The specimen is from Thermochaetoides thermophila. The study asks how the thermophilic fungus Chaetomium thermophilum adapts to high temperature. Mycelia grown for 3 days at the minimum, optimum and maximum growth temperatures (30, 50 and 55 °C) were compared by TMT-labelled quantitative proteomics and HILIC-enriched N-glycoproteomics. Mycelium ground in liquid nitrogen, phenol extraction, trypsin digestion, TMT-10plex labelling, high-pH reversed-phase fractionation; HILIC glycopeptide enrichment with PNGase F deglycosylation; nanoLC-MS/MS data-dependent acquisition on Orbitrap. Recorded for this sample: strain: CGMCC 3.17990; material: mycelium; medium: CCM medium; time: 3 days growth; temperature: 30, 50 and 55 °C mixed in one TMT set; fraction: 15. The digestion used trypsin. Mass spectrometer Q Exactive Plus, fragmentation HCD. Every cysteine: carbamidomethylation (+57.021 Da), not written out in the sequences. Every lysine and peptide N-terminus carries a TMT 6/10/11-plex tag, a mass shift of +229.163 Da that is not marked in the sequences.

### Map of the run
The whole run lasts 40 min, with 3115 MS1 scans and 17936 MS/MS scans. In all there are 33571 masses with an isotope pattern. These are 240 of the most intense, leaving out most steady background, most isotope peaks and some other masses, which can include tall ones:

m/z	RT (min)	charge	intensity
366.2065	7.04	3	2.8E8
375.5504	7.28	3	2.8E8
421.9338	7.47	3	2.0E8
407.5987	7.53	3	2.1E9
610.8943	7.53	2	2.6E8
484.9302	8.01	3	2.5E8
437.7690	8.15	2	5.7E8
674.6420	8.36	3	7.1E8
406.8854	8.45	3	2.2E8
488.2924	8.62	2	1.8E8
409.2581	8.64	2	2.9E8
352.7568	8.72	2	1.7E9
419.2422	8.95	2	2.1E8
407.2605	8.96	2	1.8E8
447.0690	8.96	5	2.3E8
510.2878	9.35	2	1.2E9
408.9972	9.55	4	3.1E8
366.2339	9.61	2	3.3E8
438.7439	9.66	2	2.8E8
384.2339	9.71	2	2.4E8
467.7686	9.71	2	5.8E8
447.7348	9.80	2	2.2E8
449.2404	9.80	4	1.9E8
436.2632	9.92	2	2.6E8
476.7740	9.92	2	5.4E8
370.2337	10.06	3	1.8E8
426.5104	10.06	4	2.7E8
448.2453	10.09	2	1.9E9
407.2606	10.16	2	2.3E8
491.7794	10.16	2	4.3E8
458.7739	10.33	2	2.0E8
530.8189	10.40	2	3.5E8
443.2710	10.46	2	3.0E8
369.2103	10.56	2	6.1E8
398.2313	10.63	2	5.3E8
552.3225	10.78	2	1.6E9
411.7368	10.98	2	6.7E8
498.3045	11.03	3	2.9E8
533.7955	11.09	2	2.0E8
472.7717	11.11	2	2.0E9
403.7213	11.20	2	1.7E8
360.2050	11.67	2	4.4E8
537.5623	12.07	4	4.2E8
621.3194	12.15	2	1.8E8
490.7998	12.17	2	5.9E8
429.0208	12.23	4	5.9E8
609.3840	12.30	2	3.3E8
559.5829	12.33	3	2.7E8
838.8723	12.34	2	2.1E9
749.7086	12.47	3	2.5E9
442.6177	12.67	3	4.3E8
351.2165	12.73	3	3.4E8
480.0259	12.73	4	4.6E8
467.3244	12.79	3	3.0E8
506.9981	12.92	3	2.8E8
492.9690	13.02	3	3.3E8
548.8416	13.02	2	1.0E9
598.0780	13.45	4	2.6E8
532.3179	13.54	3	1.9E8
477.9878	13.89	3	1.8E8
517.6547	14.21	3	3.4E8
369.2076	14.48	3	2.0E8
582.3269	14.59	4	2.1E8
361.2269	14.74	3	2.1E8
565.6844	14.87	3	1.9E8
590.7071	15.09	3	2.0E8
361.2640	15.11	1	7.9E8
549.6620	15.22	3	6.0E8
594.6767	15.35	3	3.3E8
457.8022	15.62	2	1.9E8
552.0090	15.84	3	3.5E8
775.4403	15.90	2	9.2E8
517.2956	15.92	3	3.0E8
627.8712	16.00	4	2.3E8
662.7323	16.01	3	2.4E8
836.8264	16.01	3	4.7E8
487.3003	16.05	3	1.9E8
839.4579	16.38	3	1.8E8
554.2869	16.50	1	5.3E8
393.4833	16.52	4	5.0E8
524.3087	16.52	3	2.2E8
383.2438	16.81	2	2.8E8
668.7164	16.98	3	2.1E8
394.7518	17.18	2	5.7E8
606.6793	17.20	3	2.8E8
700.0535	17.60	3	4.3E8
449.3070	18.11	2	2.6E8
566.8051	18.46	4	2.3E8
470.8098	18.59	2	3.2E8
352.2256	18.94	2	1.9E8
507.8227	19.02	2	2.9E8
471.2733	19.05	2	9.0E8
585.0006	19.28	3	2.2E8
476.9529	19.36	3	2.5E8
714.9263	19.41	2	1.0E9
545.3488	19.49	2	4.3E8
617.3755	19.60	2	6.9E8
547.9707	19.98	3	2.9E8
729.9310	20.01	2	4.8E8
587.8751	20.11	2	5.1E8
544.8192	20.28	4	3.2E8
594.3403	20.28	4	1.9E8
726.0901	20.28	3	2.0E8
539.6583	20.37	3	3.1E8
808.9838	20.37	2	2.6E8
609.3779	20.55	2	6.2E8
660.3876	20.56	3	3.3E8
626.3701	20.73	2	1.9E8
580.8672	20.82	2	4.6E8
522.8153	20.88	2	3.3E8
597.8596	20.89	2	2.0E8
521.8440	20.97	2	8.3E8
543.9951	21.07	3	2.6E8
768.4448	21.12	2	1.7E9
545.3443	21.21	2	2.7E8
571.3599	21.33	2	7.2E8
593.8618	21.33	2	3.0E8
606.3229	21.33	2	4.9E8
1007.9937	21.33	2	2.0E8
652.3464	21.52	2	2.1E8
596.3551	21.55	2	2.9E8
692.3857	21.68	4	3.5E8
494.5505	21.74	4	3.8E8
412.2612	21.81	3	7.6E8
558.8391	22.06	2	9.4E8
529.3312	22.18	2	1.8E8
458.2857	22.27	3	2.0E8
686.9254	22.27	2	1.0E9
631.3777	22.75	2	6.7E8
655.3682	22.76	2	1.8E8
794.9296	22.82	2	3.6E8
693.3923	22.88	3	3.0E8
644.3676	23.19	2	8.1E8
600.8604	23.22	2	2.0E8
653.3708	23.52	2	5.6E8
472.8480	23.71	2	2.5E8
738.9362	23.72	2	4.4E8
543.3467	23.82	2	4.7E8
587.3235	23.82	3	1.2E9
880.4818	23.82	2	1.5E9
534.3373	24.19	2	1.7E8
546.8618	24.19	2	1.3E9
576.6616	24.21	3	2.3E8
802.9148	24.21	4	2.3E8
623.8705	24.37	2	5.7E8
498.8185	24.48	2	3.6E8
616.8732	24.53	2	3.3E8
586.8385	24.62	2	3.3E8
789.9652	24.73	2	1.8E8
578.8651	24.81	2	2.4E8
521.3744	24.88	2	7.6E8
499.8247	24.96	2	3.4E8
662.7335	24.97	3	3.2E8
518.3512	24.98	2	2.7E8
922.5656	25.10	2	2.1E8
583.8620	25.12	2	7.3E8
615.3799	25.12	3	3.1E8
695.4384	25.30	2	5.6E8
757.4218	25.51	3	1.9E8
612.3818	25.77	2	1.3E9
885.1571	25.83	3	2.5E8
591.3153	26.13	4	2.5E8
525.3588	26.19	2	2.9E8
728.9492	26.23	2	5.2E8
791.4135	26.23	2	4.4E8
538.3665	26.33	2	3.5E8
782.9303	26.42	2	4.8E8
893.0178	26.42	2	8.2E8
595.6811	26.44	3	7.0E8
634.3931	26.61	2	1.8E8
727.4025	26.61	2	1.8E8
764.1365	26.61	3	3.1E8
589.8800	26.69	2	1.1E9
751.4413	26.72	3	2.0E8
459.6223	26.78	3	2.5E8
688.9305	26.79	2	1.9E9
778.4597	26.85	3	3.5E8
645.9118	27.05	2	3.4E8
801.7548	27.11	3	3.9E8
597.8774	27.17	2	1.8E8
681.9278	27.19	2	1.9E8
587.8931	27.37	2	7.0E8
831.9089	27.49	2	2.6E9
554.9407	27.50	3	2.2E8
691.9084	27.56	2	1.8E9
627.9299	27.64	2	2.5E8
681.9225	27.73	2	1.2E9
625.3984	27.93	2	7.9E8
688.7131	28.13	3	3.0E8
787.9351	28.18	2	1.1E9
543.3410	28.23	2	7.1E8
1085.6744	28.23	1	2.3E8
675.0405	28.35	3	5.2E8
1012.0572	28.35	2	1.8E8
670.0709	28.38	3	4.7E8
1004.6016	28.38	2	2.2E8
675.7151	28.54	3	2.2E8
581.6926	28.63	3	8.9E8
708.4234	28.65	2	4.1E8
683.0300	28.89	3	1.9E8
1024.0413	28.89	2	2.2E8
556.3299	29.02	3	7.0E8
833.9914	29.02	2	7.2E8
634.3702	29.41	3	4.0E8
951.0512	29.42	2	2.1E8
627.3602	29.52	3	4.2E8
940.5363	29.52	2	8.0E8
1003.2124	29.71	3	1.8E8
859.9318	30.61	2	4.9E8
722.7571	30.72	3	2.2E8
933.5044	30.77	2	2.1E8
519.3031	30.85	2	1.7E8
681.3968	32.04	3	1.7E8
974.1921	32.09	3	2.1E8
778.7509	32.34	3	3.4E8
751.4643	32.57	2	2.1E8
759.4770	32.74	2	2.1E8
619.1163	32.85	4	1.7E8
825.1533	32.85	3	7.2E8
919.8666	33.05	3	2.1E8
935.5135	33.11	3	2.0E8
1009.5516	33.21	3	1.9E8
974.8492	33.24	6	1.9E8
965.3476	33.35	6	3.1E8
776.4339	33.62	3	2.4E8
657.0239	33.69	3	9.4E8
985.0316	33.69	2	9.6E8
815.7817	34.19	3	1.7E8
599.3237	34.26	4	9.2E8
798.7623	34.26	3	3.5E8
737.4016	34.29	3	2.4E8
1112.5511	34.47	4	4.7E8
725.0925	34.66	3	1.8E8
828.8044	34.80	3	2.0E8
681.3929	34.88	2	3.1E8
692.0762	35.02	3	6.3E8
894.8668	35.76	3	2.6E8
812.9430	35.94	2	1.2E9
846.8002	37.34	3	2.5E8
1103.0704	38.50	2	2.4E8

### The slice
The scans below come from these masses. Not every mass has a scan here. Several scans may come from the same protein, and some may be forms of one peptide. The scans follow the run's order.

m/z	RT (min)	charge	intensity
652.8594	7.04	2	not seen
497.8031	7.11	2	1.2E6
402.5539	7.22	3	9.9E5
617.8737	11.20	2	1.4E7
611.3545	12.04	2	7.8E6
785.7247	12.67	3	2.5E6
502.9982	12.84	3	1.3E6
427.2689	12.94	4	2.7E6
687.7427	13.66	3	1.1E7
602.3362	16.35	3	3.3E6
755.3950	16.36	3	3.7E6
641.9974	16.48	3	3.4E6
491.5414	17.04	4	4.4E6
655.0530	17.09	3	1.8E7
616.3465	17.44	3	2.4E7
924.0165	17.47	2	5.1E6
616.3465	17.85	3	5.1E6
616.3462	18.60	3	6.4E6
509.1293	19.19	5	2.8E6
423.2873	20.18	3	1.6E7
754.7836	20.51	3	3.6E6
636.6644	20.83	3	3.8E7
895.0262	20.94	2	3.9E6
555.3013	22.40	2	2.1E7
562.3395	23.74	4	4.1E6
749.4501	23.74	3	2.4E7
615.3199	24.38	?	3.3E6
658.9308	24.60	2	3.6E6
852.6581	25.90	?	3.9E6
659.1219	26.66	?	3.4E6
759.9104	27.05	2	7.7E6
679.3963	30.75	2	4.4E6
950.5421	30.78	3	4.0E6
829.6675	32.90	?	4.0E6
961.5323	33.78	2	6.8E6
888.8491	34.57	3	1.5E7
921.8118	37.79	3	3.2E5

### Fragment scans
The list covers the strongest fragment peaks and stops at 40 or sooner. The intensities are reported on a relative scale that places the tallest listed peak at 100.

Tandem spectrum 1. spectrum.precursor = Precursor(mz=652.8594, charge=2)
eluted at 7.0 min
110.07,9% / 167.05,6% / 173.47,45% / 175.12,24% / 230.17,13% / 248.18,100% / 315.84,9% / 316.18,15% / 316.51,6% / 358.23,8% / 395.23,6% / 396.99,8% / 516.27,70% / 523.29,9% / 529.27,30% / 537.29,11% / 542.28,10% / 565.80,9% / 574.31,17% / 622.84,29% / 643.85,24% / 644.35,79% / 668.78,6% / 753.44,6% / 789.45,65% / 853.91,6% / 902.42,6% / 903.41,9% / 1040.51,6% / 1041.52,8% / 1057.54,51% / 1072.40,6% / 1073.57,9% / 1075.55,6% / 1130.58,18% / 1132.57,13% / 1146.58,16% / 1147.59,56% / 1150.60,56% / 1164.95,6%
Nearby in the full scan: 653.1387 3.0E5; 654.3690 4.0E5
Fragment ions: none
Matches: no reliable match

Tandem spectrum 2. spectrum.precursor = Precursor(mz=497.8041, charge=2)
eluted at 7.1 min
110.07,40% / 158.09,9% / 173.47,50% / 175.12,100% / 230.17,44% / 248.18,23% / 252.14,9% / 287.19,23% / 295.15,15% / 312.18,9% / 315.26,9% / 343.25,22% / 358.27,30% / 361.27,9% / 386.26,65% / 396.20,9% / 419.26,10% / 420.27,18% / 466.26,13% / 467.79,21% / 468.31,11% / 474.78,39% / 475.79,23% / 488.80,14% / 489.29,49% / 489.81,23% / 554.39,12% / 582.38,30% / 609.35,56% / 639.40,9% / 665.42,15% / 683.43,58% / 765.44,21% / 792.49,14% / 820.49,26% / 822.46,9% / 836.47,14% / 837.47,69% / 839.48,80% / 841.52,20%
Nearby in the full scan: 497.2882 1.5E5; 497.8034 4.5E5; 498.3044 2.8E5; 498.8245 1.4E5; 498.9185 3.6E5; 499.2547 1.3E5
Fragment ions:
175.12,y1
386.26,b2
683.43,b5
609.35,y5
489.29,parent-NH3++
230.17,cleaved tag
110.07,imm. H
358.27,a2
582.38,b4
820.49,b6
287.19,b1
665.42,b5-H2O
295.15,y2-NH3
488.80,parent-H2O++
792.49,a6
554.39,a4
158.09,y1-NH3
396.20,y3-NH3
312.18,y2
Matches:
- GVPVTHR 98%
Protein: AMP-dependent synthetase/ligase domain-containing protein (CTHT_0030170, G0S3P9, Chaetomium thermophilum)

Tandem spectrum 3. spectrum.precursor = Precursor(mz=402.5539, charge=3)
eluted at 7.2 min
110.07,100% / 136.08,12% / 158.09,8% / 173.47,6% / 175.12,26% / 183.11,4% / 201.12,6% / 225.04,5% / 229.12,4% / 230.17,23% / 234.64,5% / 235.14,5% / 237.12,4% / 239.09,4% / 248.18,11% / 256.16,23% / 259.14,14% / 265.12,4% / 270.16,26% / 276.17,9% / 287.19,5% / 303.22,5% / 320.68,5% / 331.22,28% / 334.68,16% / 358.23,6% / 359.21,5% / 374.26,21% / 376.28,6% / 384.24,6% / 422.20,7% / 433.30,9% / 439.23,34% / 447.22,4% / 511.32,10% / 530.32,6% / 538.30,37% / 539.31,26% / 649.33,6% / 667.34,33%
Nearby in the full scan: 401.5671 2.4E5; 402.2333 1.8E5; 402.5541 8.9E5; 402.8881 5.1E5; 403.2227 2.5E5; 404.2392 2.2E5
Fragment ions:
110.07,imm. H
538.30,y4
439.23,y3
667.34,y5
331.22,b1
270.16,b3++
539.31,b3
175.12,y1
230.17,cleaved tag
374.26,a2
334.68,b4++
259.14,y2-NH3
136.08,imm. Y
511.32,a3
276.17,y2
158.09,y1-NH3
422.20,y3-NH3
384.24,b2-H2O
649.33,y5-H2O
201.12,internal-EV-CO
303.22,a1
237.12,internal-YT-CO
265.12,internal-YT
229.12,internal-EV
Matches:
- TAHEVYTR 99%
Protein: Aminopeptidase-like protein (CTHT_0067260, G0SGR2, Chaetomium thermophilum)

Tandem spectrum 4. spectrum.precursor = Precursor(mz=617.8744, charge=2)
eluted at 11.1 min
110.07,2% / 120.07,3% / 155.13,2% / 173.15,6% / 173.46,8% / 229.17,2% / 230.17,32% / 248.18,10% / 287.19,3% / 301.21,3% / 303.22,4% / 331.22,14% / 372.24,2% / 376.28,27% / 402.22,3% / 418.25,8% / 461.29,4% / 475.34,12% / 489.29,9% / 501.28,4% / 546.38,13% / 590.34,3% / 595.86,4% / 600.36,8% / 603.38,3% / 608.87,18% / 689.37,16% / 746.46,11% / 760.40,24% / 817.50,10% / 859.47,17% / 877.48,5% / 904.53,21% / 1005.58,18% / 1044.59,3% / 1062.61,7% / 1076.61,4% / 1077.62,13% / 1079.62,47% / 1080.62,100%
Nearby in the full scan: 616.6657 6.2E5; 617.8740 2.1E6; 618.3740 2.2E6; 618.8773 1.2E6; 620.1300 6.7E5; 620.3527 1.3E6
Fragment ions:
230.17,cleaved tag
376.28,y1
760.40,b6
904.53,y7
608.87,parent-H2O++
859.47,b7
689.37,b5
331.22,b1
546.38,y3
475.34,y2
746.46,y5
817.50,y6
489.29,b3
418.25,b2
461.29,a3
303.22,a1
Matches:
- TSAEAAVK 99%
Protein: Mannan endo-1,6-alpha-mannosidase (CTHT_0020800, G0S3F2, Chaetomium thermophilum)

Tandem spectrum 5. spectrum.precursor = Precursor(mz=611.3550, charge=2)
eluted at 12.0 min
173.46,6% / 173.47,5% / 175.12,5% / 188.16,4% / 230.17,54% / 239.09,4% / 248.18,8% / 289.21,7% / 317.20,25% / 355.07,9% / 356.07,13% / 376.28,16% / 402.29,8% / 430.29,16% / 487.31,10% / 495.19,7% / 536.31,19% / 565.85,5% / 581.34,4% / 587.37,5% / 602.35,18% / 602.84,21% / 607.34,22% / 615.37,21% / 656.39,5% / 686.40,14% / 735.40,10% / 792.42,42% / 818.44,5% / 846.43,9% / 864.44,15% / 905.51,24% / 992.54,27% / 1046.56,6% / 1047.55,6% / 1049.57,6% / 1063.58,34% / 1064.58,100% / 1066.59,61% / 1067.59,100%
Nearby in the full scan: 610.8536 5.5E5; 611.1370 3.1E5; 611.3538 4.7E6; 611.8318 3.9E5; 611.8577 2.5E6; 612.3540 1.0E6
Fragment ions:
230.17,cleaved tag
792.42,y5
317.20,b1
905.51,y6
607.34,y3
615.37,b4
602.84,parent-NH3++
536.31,y2
602.35,parent-H2O++
430.29,b2
376.28,y1
686.40,b5
487.31,b3
735.40,y4
846.43,b6
402.29,a2
289.21,a1
818.44,a6
587.37,a4
Matches:
- SLGQACK 99%
Protein: MARVEL domain-containing protein (CTHT_0065350, G0SG78, Chaetomium thermophilum)

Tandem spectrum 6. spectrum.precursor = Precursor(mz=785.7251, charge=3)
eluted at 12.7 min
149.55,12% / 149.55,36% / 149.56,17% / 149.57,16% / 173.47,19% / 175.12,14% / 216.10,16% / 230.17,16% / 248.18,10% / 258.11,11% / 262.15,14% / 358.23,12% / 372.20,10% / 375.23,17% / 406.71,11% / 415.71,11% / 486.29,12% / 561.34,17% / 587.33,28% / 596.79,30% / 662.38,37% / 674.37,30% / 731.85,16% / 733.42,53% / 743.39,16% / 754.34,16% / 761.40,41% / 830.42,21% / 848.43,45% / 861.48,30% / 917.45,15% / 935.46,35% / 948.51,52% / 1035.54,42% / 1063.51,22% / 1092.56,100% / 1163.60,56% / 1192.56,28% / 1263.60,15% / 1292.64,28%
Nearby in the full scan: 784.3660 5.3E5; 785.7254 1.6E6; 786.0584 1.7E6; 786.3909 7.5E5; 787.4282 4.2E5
Fragment ions:
1092.56,y11
1163.60,y12
733.42,y7
948.51,y9
848.43,b7
1035.54,y10
761.40,b6
662.38,y6
935.46,b8
861.48,y8
674.37,b5
1192.56,b10
587.33,b4
1292.64,y13
1063.51,b9
830.42,b7-H2O
375.23,y3
561.34,y5
743.39,b6-H2O
216.10,internal-SQ
230.17,cleaved tag
917.45,b8-H2O
1263.60,b11
262.15,y2
175.12,y1
358.23,b1
486.29,b3
258.11,internal-QE
Matches:
- QAGTSSSSQEAGSSQATSVLSR 99%
Protein: BSD domain-containing protein (CTHT_0041350, G0SA84, Chaetomium thermophilum)

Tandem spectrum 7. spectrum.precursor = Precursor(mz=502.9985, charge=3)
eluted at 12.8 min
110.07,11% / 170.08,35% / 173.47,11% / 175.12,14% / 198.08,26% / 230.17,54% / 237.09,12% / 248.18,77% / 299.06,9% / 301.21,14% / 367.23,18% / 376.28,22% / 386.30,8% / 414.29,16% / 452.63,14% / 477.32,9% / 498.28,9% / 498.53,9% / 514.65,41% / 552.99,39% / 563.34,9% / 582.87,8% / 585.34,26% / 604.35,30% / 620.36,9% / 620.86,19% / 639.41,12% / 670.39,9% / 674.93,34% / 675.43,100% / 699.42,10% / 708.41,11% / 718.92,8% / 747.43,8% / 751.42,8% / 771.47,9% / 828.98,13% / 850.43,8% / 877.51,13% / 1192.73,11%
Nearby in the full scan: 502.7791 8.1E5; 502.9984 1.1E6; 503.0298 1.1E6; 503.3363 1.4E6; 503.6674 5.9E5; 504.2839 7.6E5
Fragment ions:
230.17,cleaved tag
376.28,y1
708.41,y5
582.87,y7++
Matches:
- LKVGSTSK 90%
Protein: T-complex protein 1 subunit beta (CTHT_0000220, G0RXS5, Chaetomium thermophilum)

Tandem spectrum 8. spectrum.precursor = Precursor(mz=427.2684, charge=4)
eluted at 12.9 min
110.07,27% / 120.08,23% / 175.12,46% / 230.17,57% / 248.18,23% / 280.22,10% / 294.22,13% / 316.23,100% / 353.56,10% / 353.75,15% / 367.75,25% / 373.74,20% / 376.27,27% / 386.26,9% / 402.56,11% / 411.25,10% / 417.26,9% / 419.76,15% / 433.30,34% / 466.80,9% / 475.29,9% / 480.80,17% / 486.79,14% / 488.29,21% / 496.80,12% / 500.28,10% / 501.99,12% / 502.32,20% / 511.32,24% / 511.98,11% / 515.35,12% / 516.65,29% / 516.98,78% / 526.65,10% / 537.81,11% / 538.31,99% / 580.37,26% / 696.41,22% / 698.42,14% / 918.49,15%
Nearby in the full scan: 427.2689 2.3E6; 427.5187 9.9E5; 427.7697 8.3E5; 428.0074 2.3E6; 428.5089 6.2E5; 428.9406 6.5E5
Fragment ions:
316.23,y3++
538.31,b5++
230.17,cleaved tag
175.12,y1
367.75,b2++
511.32,b7+++
120.08,imm. F
373.74,y4++
480.80,b4++
486.79,y6++
294.22,b1++
515.35,y2-NH3
Matches:
- KFPEDVKR 98%
Protein: Aminopeptidase-like protein (CTHT_0067260, G0SGR2, Chaetomium thermophilum)

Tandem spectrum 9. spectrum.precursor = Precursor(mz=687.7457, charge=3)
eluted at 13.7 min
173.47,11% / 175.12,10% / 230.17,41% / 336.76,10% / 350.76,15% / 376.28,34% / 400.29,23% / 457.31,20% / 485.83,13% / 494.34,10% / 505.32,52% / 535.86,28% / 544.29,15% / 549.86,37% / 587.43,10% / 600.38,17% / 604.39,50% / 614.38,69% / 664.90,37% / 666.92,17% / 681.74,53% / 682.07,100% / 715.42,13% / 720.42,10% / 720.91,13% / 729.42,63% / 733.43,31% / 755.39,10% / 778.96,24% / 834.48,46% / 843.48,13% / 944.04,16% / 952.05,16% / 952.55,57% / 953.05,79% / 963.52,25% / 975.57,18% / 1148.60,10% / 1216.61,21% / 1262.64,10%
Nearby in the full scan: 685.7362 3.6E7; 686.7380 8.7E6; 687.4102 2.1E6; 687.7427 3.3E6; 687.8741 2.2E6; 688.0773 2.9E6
Fragment ions:
682.07,parent-NH3+++
614.38,b7++
729.42,b9++
681.74,parent-H2O+++
505.32,y2
604.39,y3
834.48,y5
230.17,cleaved tag
549.86,b6++
664.90,b8++
376.28,y1
733.43,y4
963.52,y6
778.96,b10++
400.29,b3++
457.31,b4++
350.76,b2++
715.42,y4-H2O
485.83,b5++
720.91,b9-NH3++
843.48,b11++
1262.64,y9
720.42,b9-H2O++
1148.60,y8
587.43,b1
Matches:
- KIVNGQETEVEK 99%
Protein: AMP-dependent synthetase/ligase domain-containing protein (CTHT_0030170, G0S3P9, Chaetomium thermophilum)

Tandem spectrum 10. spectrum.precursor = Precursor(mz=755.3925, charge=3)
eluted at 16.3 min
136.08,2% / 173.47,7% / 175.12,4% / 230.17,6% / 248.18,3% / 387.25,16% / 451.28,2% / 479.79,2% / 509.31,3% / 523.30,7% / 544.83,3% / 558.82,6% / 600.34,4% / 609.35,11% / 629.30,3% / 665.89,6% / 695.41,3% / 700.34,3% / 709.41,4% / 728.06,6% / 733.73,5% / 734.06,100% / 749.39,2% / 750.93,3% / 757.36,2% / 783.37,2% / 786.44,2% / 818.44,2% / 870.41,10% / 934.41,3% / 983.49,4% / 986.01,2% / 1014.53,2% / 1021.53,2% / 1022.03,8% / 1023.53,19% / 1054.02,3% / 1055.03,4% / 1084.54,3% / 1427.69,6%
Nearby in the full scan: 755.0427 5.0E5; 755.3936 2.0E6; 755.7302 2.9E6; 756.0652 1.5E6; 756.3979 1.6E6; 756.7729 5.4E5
Fragment ions:
734.06,parent-CH4SO+++
387.25,b3++
609.35,b9++
870.41,y8-CH4SO
523.30,b7++
665.89,b10++
230.17,cleaved tag
1427.69,y15-CH4SO
558.82,b8++
709.41,b11++
175.12,y1
600.34,b9-H2O++
983.49,y9-CH4SO
934.41,y8
700.34,y6
1084.54,y10-CH4SO
629.30,y5
479.79,b6++
749.39,parent-H2O+++
818.44,b13++
136.08,imm. Y
783.37,y7-CH4SO
451.28,b5++
Matches:
- AKDGAGSATLSM[Oxidation]AYAGYR 99%
Protein: Malate dehydrogenase (CTHT_0070260, G0SHJ7, Chaetomium thermophilum)

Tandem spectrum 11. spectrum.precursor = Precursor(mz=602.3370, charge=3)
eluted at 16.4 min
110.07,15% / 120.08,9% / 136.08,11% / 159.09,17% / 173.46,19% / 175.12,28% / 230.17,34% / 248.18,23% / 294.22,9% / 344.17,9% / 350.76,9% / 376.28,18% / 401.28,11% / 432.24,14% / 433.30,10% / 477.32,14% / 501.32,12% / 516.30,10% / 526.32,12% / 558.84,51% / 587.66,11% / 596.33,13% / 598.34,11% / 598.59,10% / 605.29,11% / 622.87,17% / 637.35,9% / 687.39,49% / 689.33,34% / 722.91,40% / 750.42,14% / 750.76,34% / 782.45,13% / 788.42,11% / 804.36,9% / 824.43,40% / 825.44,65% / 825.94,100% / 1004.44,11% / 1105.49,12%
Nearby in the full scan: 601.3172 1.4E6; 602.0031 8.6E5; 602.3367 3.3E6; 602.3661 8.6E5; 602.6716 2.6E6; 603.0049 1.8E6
Fragment ions:
558.84,b6++
687.39,b8++
722.91,b9++
689.33,y5
230.17,cleaved tag
175.12,y1
159.09,imm. W
622.87,b7++
432.24,y3
596.33,parent-H2O+++
501.32,b5++
1105.49,y9
401.28,b3++
1004.44,y8
350.76,b2++
344.17,y2-NH3
294.22,b1++
804.36,y6
Matches:
- KLTAEDQEAWR 99%
Protein: Pre-mRNA-processing protein 45 (CTHT_0061180, G0SF87, Chaetomium thermophilum)

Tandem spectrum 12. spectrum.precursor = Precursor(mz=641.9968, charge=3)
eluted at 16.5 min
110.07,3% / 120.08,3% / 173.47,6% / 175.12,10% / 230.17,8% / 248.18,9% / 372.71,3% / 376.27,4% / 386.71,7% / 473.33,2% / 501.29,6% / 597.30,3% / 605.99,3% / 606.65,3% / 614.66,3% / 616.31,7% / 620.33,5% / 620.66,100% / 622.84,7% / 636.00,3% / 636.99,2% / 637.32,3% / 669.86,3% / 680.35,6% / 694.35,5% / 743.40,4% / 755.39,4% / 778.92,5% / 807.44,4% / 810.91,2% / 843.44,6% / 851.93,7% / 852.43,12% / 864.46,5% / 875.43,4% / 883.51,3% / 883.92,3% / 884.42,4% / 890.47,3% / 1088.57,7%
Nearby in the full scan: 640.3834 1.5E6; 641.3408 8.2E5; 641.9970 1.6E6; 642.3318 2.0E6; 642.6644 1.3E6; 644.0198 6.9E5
Fragment ions:
620.66,parent-CH4SO+++
852.43,b6-NH3
175.12,y1
230.17,cleaved tag
386.71,b5++
1088.57,y10-CH4SO
616.31,b4
501.29,b3
694.35,y6
807.44,y7
755.39,b5-NH3
875.43,b14++
636.00,parent-H2O+++
890.47,y8-CH4SO
120.08,imm. F
810.91,b13++
Matches:
- AAEDRPTM[Oxidation]LATFAER 99%
Protein: Porphobilinogen deaminase (CTHT_0027800, G0S786, Chaetomium thermophilum)

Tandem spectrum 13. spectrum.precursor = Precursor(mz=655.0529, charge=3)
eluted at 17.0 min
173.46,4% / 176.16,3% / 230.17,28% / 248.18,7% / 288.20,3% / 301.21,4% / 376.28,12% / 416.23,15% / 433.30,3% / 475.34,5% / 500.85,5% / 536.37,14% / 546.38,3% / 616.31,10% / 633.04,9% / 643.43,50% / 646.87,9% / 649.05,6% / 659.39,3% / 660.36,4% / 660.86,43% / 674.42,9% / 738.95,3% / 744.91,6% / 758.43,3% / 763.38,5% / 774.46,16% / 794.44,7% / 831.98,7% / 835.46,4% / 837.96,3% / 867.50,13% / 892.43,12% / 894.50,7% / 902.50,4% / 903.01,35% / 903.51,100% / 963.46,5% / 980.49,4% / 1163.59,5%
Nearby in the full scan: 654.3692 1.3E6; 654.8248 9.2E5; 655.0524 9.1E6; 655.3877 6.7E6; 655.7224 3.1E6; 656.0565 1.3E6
Fragment ions:
643.43,y4
660.86,b8++
230.17,cleaved tag
774.46,y10++
416.23,b2
536.37,y6++
376.28,y1
892.43,b6
616.31,b4
674.42,y8++
831.98,y11++
794.44,b11++
649.05,parent-H2O+++
744.91,b10++
963.46,b7
763.38,b5
475.34,y2
500.85,y5++
301.21,b1
546.38,y3
738.95,y9++
Matches:
- ADAEFEAKPAVK 99%
Protein: BTB domain-containing protein (CTHT_0050450, G0SD17, Chaetomium thermophilum)

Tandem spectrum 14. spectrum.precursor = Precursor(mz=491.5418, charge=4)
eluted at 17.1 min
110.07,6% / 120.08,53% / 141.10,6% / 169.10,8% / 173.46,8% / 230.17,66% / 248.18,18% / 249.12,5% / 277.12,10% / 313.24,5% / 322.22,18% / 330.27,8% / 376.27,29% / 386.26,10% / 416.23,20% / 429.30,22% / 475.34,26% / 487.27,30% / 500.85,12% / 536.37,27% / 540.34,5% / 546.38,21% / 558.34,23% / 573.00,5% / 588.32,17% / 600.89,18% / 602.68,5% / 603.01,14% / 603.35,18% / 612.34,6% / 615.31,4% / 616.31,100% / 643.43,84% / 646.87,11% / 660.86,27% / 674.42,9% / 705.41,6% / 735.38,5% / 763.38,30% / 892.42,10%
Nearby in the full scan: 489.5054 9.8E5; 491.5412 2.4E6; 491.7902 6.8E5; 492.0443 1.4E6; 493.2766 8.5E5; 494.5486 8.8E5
The same neutral mass as scan 13, at another charge and at about the same time. The peaks in common include scan 13's b8++, y1, y2, y3, y4, y5++, y6++ and y8++.
Fragment ions:
616.31,b4
643.43,y4
230.17,cleaved tag
120.08,imm. F
487.27,b3
763.38,b5
376.27,y1
536.37,y6++
660.86,b8++
475.34,y2
558.34,internal-EAK
429.30,internal-AK
546.38,y3
416.23,b2
322.22,y4++
600.89,y7++
588.32,a4
500.85,y5++
892.42,b6
277.12,internal-EF
674.42,y8++
169.10,internal-PA
141.10,internal-PA-CO
705.41,internal-FEAK
540.34,internal-EAK-H2O
735.38,a5
249.12,internal-EF-CO
Matches:
- ADAEFEAKPAVK 99%
Protein: BTB domain-containing protein (CTHT_0050450, G0SD17, Chaetomium thermophilum)

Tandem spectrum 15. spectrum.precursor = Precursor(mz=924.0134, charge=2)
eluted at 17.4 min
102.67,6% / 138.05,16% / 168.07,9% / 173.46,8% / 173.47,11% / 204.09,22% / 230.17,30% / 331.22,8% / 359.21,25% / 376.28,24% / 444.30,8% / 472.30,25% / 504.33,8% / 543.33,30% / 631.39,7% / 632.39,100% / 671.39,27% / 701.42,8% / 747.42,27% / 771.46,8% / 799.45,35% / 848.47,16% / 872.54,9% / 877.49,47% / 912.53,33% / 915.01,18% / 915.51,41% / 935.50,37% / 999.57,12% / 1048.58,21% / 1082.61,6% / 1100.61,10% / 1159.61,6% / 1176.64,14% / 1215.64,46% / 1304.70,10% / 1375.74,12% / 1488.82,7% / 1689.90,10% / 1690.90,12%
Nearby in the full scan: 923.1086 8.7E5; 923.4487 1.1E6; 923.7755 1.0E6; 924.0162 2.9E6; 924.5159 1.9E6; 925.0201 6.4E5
Fragment ions:
632.39,y4
1215.64,b9
915.51,parent-NH3++
935.50,y7
799.45,b5
912.53,b6
230.17,cleaved tag
543.33,b3
671.39,b4
747.42,y5
472.30,b2
359.21,b1
376.28,y1
1048.58,y8
915.01,parent-H2O++
848.47,y6
1176.64,y9
999.57,b7
1375.74,y11
1304.70,y10
1100.61,b8
504.33,y2
771.46,a5
444.30,a2
331.22,a1
1488.82,y12
1082.61,b8-H2O
1159.61,y9-NH3
Matches:
- ELAQQLSTN[Deamidated]GAQK 99%
Protein: Porphobilinogen deaminase (CTHT_0027800, G0S786, Chaetomium thermophilum)

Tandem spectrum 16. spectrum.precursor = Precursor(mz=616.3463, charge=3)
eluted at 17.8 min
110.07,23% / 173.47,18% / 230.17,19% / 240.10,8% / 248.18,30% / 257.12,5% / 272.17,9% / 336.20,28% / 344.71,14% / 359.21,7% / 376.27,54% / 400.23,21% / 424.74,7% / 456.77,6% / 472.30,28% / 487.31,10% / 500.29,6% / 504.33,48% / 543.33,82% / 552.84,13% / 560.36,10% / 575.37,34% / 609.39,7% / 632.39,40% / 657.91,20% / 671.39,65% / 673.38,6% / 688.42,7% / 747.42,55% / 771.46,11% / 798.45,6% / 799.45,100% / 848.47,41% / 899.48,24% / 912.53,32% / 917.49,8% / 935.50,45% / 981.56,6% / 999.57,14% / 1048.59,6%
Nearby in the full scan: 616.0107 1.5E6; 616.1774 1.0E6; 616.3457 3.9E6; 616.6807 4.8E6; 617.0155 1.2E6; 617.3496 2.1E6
Same neutral mass as scan 15, in a different charge state and at about the same time. Shared peaks include that scan's b7, y1, y2, y4, y5, y6, y7 and y8.
Fragment ions:
799.45,b5
543.33,b3
671.39,b4
747.42,y5
376.27,y1
504.33,y2
935.50,y7
848.47,y6
632.39,y4
575.37,y3
912.53,b6
472.30,b2
230.17,cleaved tag
999.57,b7
771.46,a5
487.31,y2-NH3
917.49,y7-H2O
359.21,b1
424.74,y6++
1048.59,y8
981.56,b7-H2O
257.12,internal-QQ
Matches:
- ELAQQLSTN[Deamidated]GAQK 99%
Protein: Porphobilinogen deaminase (CTHT_0027800, G0S786, Chaetomium thermophilum)

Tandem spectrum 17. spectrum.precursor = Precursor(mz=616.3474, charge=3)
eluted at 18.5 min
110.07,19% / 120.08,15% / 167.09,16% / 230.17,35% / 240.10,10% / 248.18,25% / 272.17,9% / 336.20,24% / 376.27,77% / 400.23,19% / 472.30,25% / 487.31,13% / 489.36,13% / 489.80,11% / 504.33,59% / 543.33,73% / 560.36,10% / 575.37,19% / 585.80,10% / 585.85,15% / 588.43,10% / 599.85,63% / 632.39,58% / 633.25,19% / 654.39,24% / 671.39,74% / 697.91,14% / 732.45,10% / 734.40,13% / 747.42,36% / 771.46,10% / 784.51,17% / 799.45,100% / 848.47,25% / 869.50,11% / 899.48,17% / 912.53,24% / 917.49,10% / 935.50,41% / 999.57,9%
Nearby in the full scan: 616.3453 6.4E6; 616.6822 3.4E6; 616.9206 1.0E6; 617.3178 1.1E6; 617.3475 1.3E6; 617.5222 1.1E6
The same precursor as scan 16. Recurring here: scan 16's b7, y1, y2, y3, y4, y5, y6 and y7.
Fragment ions:
799.45,b5
376.27,y1
671.39,b4
543.33,b3
504.33,y2
632.39,y4
935.50,y7
747.42,y5
230.17,cleaved tag
472.30,b2
848.47,y6
912.53,b6
575.37,y3
487.31,y2-NH3
771.46,a5
917.49,y7-H2O
999.57,b7
Matches:
- ELAQQLSTN[Deamidated]GAQK 99%
Protein: Porphobilinogen deaminase (CTHT_0027800, G0S786, Chaetomium thermophilum)

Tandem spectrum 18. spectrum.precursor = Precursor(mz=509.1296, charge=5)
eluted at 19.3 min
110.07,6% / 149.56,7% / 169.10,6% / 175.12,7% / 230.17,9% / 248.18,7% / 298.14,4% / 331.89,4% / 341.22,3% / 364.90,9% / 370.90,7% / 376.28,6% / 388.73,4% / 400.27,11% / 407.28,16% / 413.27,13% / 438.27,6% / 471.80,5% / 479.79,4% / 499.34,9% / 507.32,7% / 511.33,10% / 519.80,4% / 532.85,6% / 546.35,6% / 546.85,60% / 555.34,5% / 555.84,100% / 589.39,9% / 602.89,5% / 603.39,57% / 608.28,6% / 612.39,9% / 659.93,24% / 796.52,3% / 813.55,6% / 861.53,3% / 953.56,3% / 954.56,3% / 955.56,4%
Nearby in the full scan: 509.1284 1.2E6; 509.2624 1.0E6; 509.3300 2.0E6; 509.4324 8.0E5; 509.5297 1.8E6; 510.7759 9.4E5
Fragment ions:
555.84,y8++
546.85,b6++
603.39,b7++
659.93,b8++
407.28,y5++
413.27,b3++
511.33,b5++
612.39,y9++
364.90,b6+++
230.17,cleaved tag
175.12,y1
507.32,y7++
370.90,y8+++
110.07,imm. H
813.55,y5
169.10,internal-PA
471.80,y6++
298.14,internal-PAE
796.52,y5-NH3
341.22,b5+++
Matches:
- HTKPVAIIIPAEPALKR 99%
Protein: AMP-dependent synthetase/ligase domain-containing protein (CTHT_0030170, G0S3P9, Chaetomium thermophilum)

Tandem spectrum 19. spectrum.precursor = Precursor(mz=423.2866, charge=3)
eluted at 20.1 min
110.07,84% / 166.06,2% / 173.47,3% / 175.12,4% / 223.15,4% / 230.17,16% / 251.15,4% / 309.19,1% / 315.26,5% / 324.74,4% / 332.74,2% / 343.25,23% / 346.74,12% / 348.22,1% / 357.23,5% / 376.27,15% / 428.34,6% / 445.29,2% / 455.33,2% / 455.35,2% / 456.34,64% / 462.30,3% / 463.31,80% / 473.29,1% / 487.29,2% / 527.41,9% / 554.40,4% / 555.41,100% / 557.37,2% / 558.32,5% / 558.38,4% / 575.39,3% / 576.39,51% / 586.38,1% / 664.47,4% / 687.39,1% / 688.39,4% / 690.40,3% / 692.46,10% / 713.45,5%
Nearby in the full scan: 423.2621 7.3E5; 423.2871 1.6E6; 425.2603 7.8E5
Fragment ions:
555.41,b3
110.07,imm. H
463.31,y6++
456.34,b2
576.39,y3
343.25,b1
230.17,cleaved tag
376.27,y1
346.74,b4++
692.46,b4
527.41,a3
428.34,a2
713.45,y4
357.23,y4++
315.26,a1
664.47,a4
558.38,y3-H2O
348.22,y4-H2O++
Matches:
- IIVHSLK 75%
- IIVHLSK 20%
Protein: Porphobilinogen deaminase (CTHT_0027800, G0S786, Chaetomium thermophilum), if the peptide is right

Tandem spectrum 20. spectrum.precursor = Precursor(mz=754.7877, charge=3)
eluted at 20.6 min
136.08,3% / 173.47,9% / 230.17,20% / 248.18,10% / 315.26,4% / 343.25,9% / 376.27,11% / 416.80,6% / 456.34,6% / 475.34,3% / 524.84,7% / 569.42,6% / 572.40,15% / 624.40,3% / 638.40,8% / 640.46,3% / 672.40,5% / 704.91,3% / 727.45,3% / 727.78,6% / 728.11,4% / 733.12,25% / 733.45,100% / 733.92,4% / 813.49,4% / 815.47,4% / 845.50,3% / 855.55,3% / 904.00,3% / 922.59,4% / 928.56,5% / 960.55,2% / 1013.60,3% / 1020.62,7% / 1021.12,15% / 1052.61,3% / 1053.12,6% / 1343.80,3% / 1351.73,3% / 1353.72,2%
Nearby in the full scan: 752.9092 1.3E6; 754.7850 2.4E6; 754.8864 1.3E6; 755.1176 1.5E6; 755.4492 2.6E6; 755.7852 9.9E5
Fragment ions:
230.17,cleaved tag
376.27,y1
343.25,b1
524.84,y5++
416.80,y3++
569.42,b3
456.34,b2
315.26,a1
855.55,b6
640.46,b4
904.00,y12++
475.34,y2
960.55,y13++
Matches:
- ILIANTPM[Oxidation]DTDKVK 90%
Protein: T-complex protein 1 subunit beta (CTHT_0000220, G0RXS5, Chaetomium thermophilum)

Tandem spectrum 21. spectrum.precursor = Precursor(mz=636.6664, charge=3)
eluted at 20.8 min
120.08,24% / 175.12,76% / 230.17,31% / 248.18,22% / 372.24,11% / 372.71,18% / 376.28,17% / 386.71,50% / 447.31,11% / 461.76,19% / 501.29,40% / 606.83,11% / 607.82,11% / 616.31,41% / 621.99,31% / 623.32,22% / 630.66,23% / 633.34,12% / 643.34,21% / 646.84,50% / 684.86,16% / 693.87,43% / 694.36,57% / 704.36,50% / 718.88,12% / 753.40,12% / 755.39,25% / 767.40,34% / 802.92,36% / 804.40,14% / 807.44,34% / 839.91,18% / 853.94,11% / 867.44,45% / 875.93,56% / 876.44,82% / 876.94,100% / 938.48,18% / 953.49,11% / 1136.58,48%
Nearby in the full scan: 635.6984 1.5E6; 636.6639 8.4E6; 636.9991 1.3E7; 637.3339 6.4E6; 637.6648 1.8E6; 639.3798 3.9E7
Against scan 12, the neutral mass is about 15.99 Da lighter. Shared peaks include that scan's b3, b4, b5++, y1, y6 and y7. Moved by the same mass, divided by the ion's charge: scan 12's b13++ to 802.92, b14++ to 867.44.
Fragment ions:
175.12,y1
694.36,y6
386.71,b5++
646.84,y11++
704.36,y12++
1136.58,y10
867.44,b14++
693.87,b11++
616.31,b4
501.29,b3
802.92,b13++
807.44,y7
767.40,b12++
230.17,cleaved tag
755.39,b5-NH3
120.08,imm. F
630.66,parent-H2O+++
623.32,y5
643.34,b10++
938.48,y8
684.86,b11-H2O++
804.40,y14++
372.24,b2
953.49,b7-NH3
607.82,b9++
Matches:
- AAEDRPTMLATFAER 99%
Protein: Porphobilinogen deaminase (CTHT_0027800, G0S786, Chaetomium thermophilum)

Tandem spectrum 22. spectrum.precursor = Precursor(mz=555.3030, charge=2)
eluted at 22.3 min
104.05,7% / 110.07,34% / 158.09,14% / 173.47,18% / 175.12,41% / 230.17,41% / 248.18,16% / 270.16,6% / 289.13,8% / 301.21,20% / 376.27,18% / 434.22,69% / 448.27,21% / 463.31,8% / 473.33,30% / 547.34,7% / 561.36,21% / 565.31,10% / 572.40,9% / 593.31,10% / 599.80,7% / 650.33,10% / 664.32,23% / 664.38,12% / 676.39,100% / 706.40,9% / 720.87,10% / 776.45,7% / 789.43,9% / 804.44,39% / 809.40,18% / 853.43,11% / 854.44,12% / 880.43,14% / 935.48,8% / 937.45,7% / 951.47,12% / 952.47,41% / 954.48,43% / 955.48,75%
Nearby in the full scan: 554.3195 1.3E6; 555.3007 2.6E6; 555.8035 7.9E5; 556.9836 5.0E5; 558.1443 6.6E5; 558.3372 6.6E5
Fragment ions:
676.39,b4
434.22,y3
175.12,y1
230.17,cleaved tag
804.44,b5
561.36,b3
448.27,b2
301.21,b1
809.40,y6
158.09,y1-NH3
289.13,y2-NH3
935.48,b6
776.45,a5
104.05,imm. M
Matches:
- AFLDQMR 99%
Protein: Arylalkylamine N-acetyltransferase-like protein (CTHT_0029640, G0S8E9, Chaetomium thermophilum)
Likely interfering peptide: TFDLM[Oxidation]HVVPK, charge 3, m/z 554.32; its peaks: y1 376.27, y2 473.33, y3 572.40, b3 593.31, b4 706.40, b5 853.43

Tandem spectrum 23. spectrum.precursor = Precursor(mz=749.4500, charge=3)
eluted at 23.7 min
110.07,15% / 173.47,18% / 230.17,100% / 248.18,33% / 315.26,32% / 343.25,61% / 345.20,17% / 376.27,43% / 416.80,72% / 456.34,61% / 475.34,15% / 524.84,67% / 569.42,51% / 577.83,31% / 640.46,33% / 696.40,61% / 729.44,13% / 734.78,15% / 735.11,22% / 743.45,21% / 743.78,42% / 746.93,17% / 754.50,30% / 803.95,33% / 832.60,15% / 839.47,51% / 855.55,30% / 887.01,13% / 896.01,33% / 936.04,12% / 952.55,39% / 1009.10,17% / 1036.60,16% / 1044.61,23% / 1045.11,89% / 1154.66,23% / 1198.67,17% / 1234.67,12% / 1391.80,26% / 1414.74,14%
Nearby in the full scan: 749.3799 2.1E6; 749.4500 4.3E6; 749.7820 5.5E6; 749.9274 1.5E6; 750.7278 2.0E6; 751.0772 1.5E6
Compared with scan 20, this peptide measures about 16.01 Da lighter. The peaks in common include scan 20's b2, b3, b4, b6, y1, y2, y3++ and y5++. Shifted by that mass, divided by the ion's charge: scan 20's y12++ to 896.01, y13++ to 952.55.
Fragment ions:
230.17,cleaved tag
416.80,y3++
524.84,y5++
343.25,b1
696.40,y8++
456.34,b2
569.42,b3
839.47,y11++
376.27,y1
743.78,parent-NH3+++
952.55,y13++
896.01,y12++
803.95,y10++
640.46,b4
315.26,a1
855.55,b6
754.50,b5
1391.80,y8
743.45,parent-H2O+++
746.93,y9++
1198.67,b9
475.34,y2
832.60,y3
1414.74,b11
887.01,y12-H2O++
936.04,b13++
Matches:
- ILIANTPMDTDKVK 99%
Protein: T-complex protein 1 subunit beta (CTHT_0000220, G0RXS5, Chaetomium thermophilum)

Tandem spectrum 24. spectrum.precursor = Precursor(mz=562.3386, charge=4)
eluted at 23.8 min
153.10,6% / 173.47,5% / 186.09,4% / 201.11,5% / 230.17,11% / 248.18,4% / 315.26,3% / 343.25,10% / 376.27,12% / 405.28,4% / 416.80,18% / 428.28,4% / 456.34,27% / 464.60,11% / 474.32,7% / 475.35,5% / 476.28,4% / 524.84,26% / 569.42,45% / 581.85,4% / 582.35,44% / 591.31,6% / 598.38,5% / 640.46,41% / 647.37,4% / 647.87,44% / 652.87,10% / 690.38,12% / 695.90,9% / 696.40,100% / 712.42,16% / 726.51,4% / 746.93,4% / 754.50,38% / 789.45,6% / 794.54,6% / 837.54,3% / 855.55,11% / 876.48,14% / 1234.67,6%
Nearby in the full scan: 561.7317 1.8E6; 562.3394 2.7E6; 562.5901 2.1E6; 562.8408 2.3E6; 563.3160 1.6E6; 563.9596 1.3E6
The same neutral mass as scan 23, at another charge and at about the same time. Recurring here: scan 23's b5, b6, y1, y2, y3++, y5++, y8++ and y9++.
Fragment ions:
696.40,y8++
569.42,b3
582.35,y6++
647.87,y7++
640.46,b4
754.50,b5
456.34,b2
524.84,y5++
416.80,y3++
376.27,y1
464.60,y8+++
855.55,b6
230.17,cleaved tag
343.25,b1
474.32,y4++
475.35,y2
186.09,internal-AN
746.93,y9++
726.51,a5
837.54,b6-H2O
315.26,a1
Matches:
- ILIANTPMDTDKVK 99%
Protein: T-complex protein 1 subunit beta (CTHT_0000220, G0RXS5, Chaetomium thermophilum)

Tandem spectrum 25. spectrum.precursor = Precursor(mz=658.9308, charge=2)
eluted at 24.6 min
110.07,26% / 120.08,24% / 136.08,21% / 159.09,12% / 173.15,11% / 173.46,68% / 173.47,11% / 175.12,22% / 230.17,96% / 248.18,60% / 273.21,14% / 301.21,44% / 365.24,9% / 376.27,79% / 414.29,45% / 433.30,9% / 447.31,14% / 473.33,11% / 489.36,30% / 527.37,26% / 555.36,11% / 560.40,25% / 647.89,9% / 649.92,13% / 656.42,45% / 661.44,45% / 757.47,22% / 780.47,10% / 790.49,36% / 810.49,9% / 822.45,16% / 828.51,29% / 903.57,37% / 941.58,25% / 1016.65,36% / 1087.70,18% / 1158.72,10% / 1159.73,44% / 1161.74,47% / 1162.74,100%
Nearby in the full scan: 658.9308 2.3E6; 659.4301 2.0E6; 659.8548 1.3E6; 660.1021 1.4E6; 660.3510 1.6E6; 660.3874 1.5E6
Fragment ions:
230.17,cleaved tag
376.27,y1
661.44,y4
656.42,b4
414.29,b2
301.21,b1
903.57,y6
790.49,y5
1016.65,y7
489.36,y2
828.51,b6
527.37,b3
560.40,y3
941.58,b7
273.21,a1
649.92,parent-H2O++
810.49,b6-H2O
Matches:
- ALLETAIK 99%
Protein: Malate dehydrogenase (CTHT_0070260, G0SHJ7, Chaetomium thermophilum)

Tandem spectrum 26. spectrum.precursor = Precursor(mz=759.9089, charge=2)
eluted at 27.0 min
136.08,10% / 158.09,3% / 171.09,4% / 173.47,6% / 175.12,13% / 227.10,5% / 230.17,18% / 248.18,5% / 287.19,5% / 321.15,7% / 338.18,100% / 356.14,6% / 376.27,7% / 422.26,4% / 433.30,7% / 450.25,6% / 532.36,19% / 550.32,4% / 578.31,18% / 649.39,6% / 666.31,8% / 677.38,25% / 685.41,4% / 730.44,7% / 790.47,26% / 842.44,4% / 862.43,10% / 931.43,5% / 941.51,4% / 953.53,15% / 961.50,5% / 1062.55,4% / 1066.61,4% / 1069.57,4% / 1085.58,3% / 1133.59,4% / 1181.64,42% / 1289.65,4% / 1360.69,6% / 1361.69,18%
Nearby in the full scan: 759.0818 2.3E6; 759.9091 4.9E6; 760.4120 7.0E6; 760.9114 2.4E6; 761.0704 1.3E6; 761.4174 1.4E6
Fragment ions:
338.18,y2
1181.64,b8
790.47,b5
677.38,b4
230.17,cleaved tag
578.31,b3
953.53,b6
175.12,y1
136.08,imm. Y
321.15,y2-NH3
450.25,b2
649.39,a4
287.19,b1
1066.61,b7
422.26,a2
1069.57,y8
842.44,y6
550.32,a3
941.51,y7
158.09,y1-NH3
Matches:
- GYQVLYLDYR 99%
Protein: Aminopeptidase-like protein (CTHT_0067260, G0SGR2, Chaetomium thermophilum)

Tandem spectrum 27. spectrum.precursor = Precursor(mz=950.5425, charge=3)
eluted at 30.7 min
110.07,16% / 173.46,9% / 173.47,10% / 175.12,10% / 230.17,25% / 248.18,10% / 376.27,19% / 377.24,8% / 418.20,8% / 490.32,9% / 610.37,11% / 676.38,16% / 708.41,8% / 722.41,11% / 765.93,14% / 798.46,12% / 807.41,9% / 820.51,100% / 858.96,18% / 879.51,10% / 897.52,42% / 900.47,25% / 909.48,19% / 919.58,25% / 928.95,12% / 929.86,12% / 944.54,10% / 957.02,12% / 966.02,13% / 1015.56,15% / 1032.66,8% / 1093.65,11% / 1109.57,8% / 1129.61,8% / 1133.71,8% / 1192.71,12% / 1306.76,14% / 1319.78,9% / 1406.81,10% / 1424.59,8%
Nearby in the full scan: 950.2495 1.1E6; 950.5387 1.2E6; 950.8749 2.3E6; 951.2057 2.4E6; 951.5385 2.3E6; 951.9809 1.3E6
Fragment ions:
820.51,y5
897.52,b6
230.17,cleaved tag
900.47,b16-H2O++
919.58,y6
376.27,y1
909.48,b16++
858.96,b15++
110.07,imm. H
1015.56,b18++
1306.76,b11
765.93,b13++
966.02,b17++
957.02,b17-H2O++
798.46,b5
1192.71,b9
610.37,y3
722.41,b12++
1093.65,b8
944.54,parent-H2O+++
1406.81,y11
879.51,b6-H2O
1319.78,y10
1133.71,y8
1032.66,y7
Matches:
- PQELTVPVVGGHSGETIVPLFSK 99%
Protein: Malate dehydrogenase (CTHT_0070260, G0SHJ7, Chaetomium thermophilum)

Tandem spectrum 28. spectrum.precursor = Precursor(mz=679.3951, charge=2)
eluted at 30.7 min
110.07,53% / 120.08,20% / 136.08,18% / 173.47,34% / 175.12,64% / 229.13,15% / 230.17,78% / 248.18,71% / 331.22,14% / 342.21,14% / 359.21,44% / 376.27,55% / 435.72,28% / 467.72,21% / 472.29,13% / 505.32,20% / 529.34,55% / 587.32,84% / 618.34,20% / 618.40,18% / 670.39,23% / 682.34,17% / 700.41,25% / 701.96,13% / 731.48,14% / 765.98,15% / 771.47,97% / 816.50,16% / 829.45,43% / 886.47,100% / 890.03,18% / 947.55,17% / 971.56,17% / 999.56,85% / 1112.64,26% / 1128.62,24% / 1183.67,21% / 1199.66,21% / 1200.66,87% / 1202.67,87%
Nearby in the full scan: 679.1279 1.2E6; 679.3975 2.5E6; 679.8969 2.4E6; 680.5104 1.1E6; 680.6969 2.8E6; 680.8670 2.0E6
Fragment ions:
886.47,b6
771.47,y7
587.32,b3
230.17,cleaved tag
175.12,y1
529.34,y5
359.21,b1
829.45,b5
1112.64,b8
700.41,b4
670.39,parent-H2O++
1183.67,b9
229.13,y2-NH3
342.21,y3-NH3
331.22,a1
472.29,b2
Matches:
- EIDLEGILAR 99%
Protein: Uncharacterized protein (CTHT_0013560, G0S1G9, Chaetomium thermophilum)

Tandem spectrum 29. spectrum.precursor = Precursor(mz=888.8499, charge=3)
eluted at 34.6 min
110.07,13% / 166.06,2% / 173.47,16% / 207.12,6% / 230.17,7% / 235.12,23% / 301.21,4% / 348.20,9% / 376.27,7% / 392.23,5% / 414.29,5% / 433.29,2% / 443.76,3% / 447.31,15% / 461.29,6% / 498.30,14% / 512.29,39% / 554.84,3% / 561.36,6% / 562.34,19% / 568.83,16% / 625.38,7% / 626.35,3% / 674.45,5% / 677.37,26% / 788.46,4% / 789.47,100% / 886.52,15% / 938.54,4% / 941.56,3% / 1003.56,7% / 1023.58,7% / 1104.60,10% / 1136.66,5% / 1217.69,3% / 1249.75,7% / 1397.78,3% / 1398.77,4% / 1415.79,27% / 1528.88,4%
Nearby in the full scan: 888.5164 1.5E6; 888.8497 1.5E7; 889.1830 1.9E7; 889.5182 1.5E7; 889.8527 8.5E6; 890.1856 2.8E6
Fragment ions:
789.47,b5
512.29,b7++
1415.79,y11
677.37,y4
235.12,internal-PH
562.34,y3
568.83,b8++
886.52,b6
447.31,y2
110.07,imm. H
1104.60,y8
348.20,internal-PHL
1023.58,b7
625.38,b9++
230.17,cleaved tag
1003.56,y7
1249.75,b9
376.27,y1
561.36,b3
207.12,internal-PH-CO
461.29,internal-PHLL
1136.66,b8
414.29,b2
674.45,b4
938.54,y15++
1528.88,y12
1398.77,y11-NH3
301.21,b1
1217.69,y9
1397.78,y11-H2O
626.35,internal-PTLTNV
Matches:
- AIFLDPHLLPTLTNVLN[Deamidated]DAK 99%
Protein: AMP-dependent synthetase/ligase domain-containing protein (CTHT_0030170, G0S3P9, Chaetomium thermophilum)

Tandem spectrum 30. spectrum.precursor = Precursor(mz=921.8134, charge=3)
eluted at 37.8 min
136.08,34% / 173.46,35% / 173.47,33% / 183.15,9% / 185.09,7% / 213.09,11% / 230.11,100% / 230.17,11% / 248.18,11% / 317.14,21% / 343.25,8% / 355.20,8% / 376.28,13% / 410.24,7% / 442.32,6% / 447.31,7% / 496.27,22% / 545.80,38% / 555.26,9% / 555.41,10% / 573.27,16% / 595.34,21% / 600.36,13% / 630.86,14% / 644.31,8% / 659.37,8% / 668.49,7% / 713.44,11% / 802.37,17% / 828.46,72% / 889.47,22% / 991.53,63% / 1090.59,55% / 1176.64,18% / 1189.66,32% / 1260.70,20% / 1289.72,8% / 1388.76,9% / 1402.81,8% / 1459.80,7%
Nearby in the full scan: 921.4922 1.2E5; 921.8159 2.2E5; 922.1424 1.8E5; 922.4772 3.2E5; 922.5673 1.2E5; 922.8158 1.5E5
Fragment ions:
230.11,y2
828.46,b6
991.53,b7
1090.59,b8
136.08,imm. Y
1189.66,b9
317.14,y3
1260.70,b10
802.37,y8
573.27,internal-PLSGMS
600.36,b4
230.17,cleaved tag
713.44,b5
213.09,y2-NH3
1388.76,b12
355.20,internal-PLSG
185.09,internal-SP
1459.80,b13
Matches:
- ELGAIDYVVAGAAGNFIAPLSGMSPN 90%
Protein: 2,4-dienoyl-CoA reductase [(3E)-enoyl-CoA-producing] (CTHT_0030520, G0S3T0, Chaetomium thermophilum)

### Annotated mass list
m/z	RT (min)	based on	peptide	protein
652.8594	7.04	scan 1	unassigned	-
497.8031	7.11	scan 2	GVPVTHR	AMP-dependent synthetase/ligase domain-containing protein (G0S3P9)
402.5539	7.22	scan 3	TAHEVYTR	Aminopeptidase-like protein (G0SGR2)
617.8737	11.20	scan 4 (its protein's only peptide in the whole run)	TSAEAAVK	Mannan endo-1,6-alpha-mannosidase (G0S3F2) (rests on one peptide)
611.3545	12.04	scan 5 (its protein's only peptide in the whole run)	SLGQACK	MARVEL domain-containing protein (G0SG78) (rests on one peptide)
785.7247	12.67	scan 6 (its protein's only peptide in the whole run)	QAGTSSSSQEAGSSQATSVLSR	BSD domain-containing protein (G0SA84) (rests on one peptide)
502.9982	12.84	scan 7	LKVGSTSK	T-complex protein 1 subunit beta (G0RXS5)
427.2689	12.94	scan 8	KFPEDVKR	Aminopeptidase-like protein (G0SGR2)
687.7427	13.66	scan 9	KIVNGQETEVEK	AMP-dependent synthetase/ligase domain-containing protein (G0S3P9)
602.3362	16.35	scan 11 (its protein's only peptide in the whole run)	KLTAEDQEAWR	Pre-mRNA-processing protein 45 (G0SF87) (rests on one peptide)
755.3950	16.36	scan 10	AKDGAGSATLSM[Oxidation]AYAGYR	Malate dehydrogenase (G0SHJ7)
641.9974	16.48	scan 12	AAEDRPTM[Oxidation]LATFAER	Porphobilinogen deaminase (G0S786)
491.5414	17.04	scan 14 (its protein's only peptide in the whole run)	ADAEFEAKPAVK	BTB domain-containing protein (G0SD17) (rests on one peptide)
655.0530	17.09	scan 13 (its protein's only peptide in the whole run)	ADAEFEAKPAVK	BTB domain-containing protein (G0SD17) (rests on one peptide)
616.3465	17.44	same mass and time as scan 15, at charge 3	ELAQQLSTN[Deamidated]GAQK	Porphobilinogen deaminase (G0S786)
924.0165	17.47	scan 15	ELAQQLSTN[Deamidated]GAQK	Porphobilinogen deaminase (G0S786)
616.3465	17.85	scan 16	ELAQQLSTN[Deamidated]GAQK	Porphobilinogen deaminase (G0S786)
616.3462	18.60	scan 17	ELAQQLSTN[Deamidated]GAQK	Porphobilinogen deaminase (G0S786)
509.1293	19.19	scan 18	HTKPVAIIIPAEPALKR	AMP-dependent synthetase/ligase domain-containing protein (G0S3P9)
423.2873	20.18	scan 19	IIVHSLK (uncertain)	Porphobilinogen deaminase (G0S786), if the peptide is right
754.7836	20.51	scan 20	ILIANTPM[Oxidation]DTDKVK	T-complex protein 1 subunit beta (G0RXS5)
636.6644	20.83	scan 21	AAEDRPTMLATFAER	Porphobilinogen deaminase (G0S786)
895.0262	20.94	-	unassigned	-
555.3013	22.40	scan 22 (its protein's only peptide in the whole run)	AFLDQMR	Arylalkylamine N-acetyltransferase-like protein (G0S8E9) (rests on one peptide)
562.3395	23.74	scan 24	ILIANTPMDTDKVK	T-complex protein 1 subunit beta (G0RXS5)
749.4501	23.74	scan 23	ILIANTPMDTDKVK	T-complex protein 1 subunit beta (G0RXS5)
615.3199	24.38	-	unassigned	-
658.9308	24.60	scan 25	ALLETAIK	Malate dehydrogenase (G0SHJ7)
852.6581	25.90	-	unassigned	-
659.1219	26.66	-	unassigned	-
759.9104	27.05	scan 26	GYQVLYLDYR	Aminopeptidase-like protein (G0SGR2)
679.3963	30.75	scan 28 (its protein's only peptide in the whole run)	EIDLEGILAR	Uncharacterized protein (G0S1G9) (rests on one peptide)
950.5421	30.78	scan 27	PQELTVPVVGGHSGETIVPLFSK	Malate dehydrogenase (G0SHJ7)
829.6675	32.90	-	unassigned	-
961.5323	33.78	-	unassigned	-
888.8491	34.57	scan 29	AIFLDPHLLPTLTNVLN[Deamidated]DAK	AMP-dependent synthetase/ligase domain-containing protein (G0S3P9)
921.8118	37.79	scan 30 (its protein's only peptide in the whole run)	ELGAIDYVVAGAAGNFIAPLSGMSPN	2,4-dienoyl-CoA reductase [(3E)-enoyl-CoA-producing] (G0S3T0) (rests on one peptide)

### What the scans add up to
- Scans 2, 9, 18 and 29: 4 peptides of AMP-dependent synthetase/ligase domain-containing protein (CTHT_0030170, G0S3P9, Chaetomium thermophilum). These scans cover residues 89-100, 187-206, 276-282 and 592-608 of its 694 residues.
- Scans 3, 8 and 26: 3 peptides of Aminopeptidase-like protein (CTHT_0067260, G0SGR2, Chaetomium thermophilum). These scans cover residues 102-111, 213-220 and 235-242 of its 501 residues.
- Scans 7, 20, 23 and 24: 2 peptides of T-complex protein 1 subunit beta (CTHT_0000220, G0RXS5, Chaetomium thermophilum). These scans cover residues 234-247 and 253-260 of its 530 residues.
- Scans 10, 25 and 27: 3 peptides of Malate dehydrogenase (CTHT_0070260, G0SHJ7, Chaetomium thermophilum). These scans cover residues 168-190, 219-236 and 304-311 of its 330 residues.
- Scans 12, 15, 16, 17 and 21: 2 peptides of Porphobilinogen deaminase (CTHT_0027800, G0S786, Chaetomium thermophilum). These scans cover residues 238-252 and 316-328 of its 348 residues. Scan 19 may belong here too.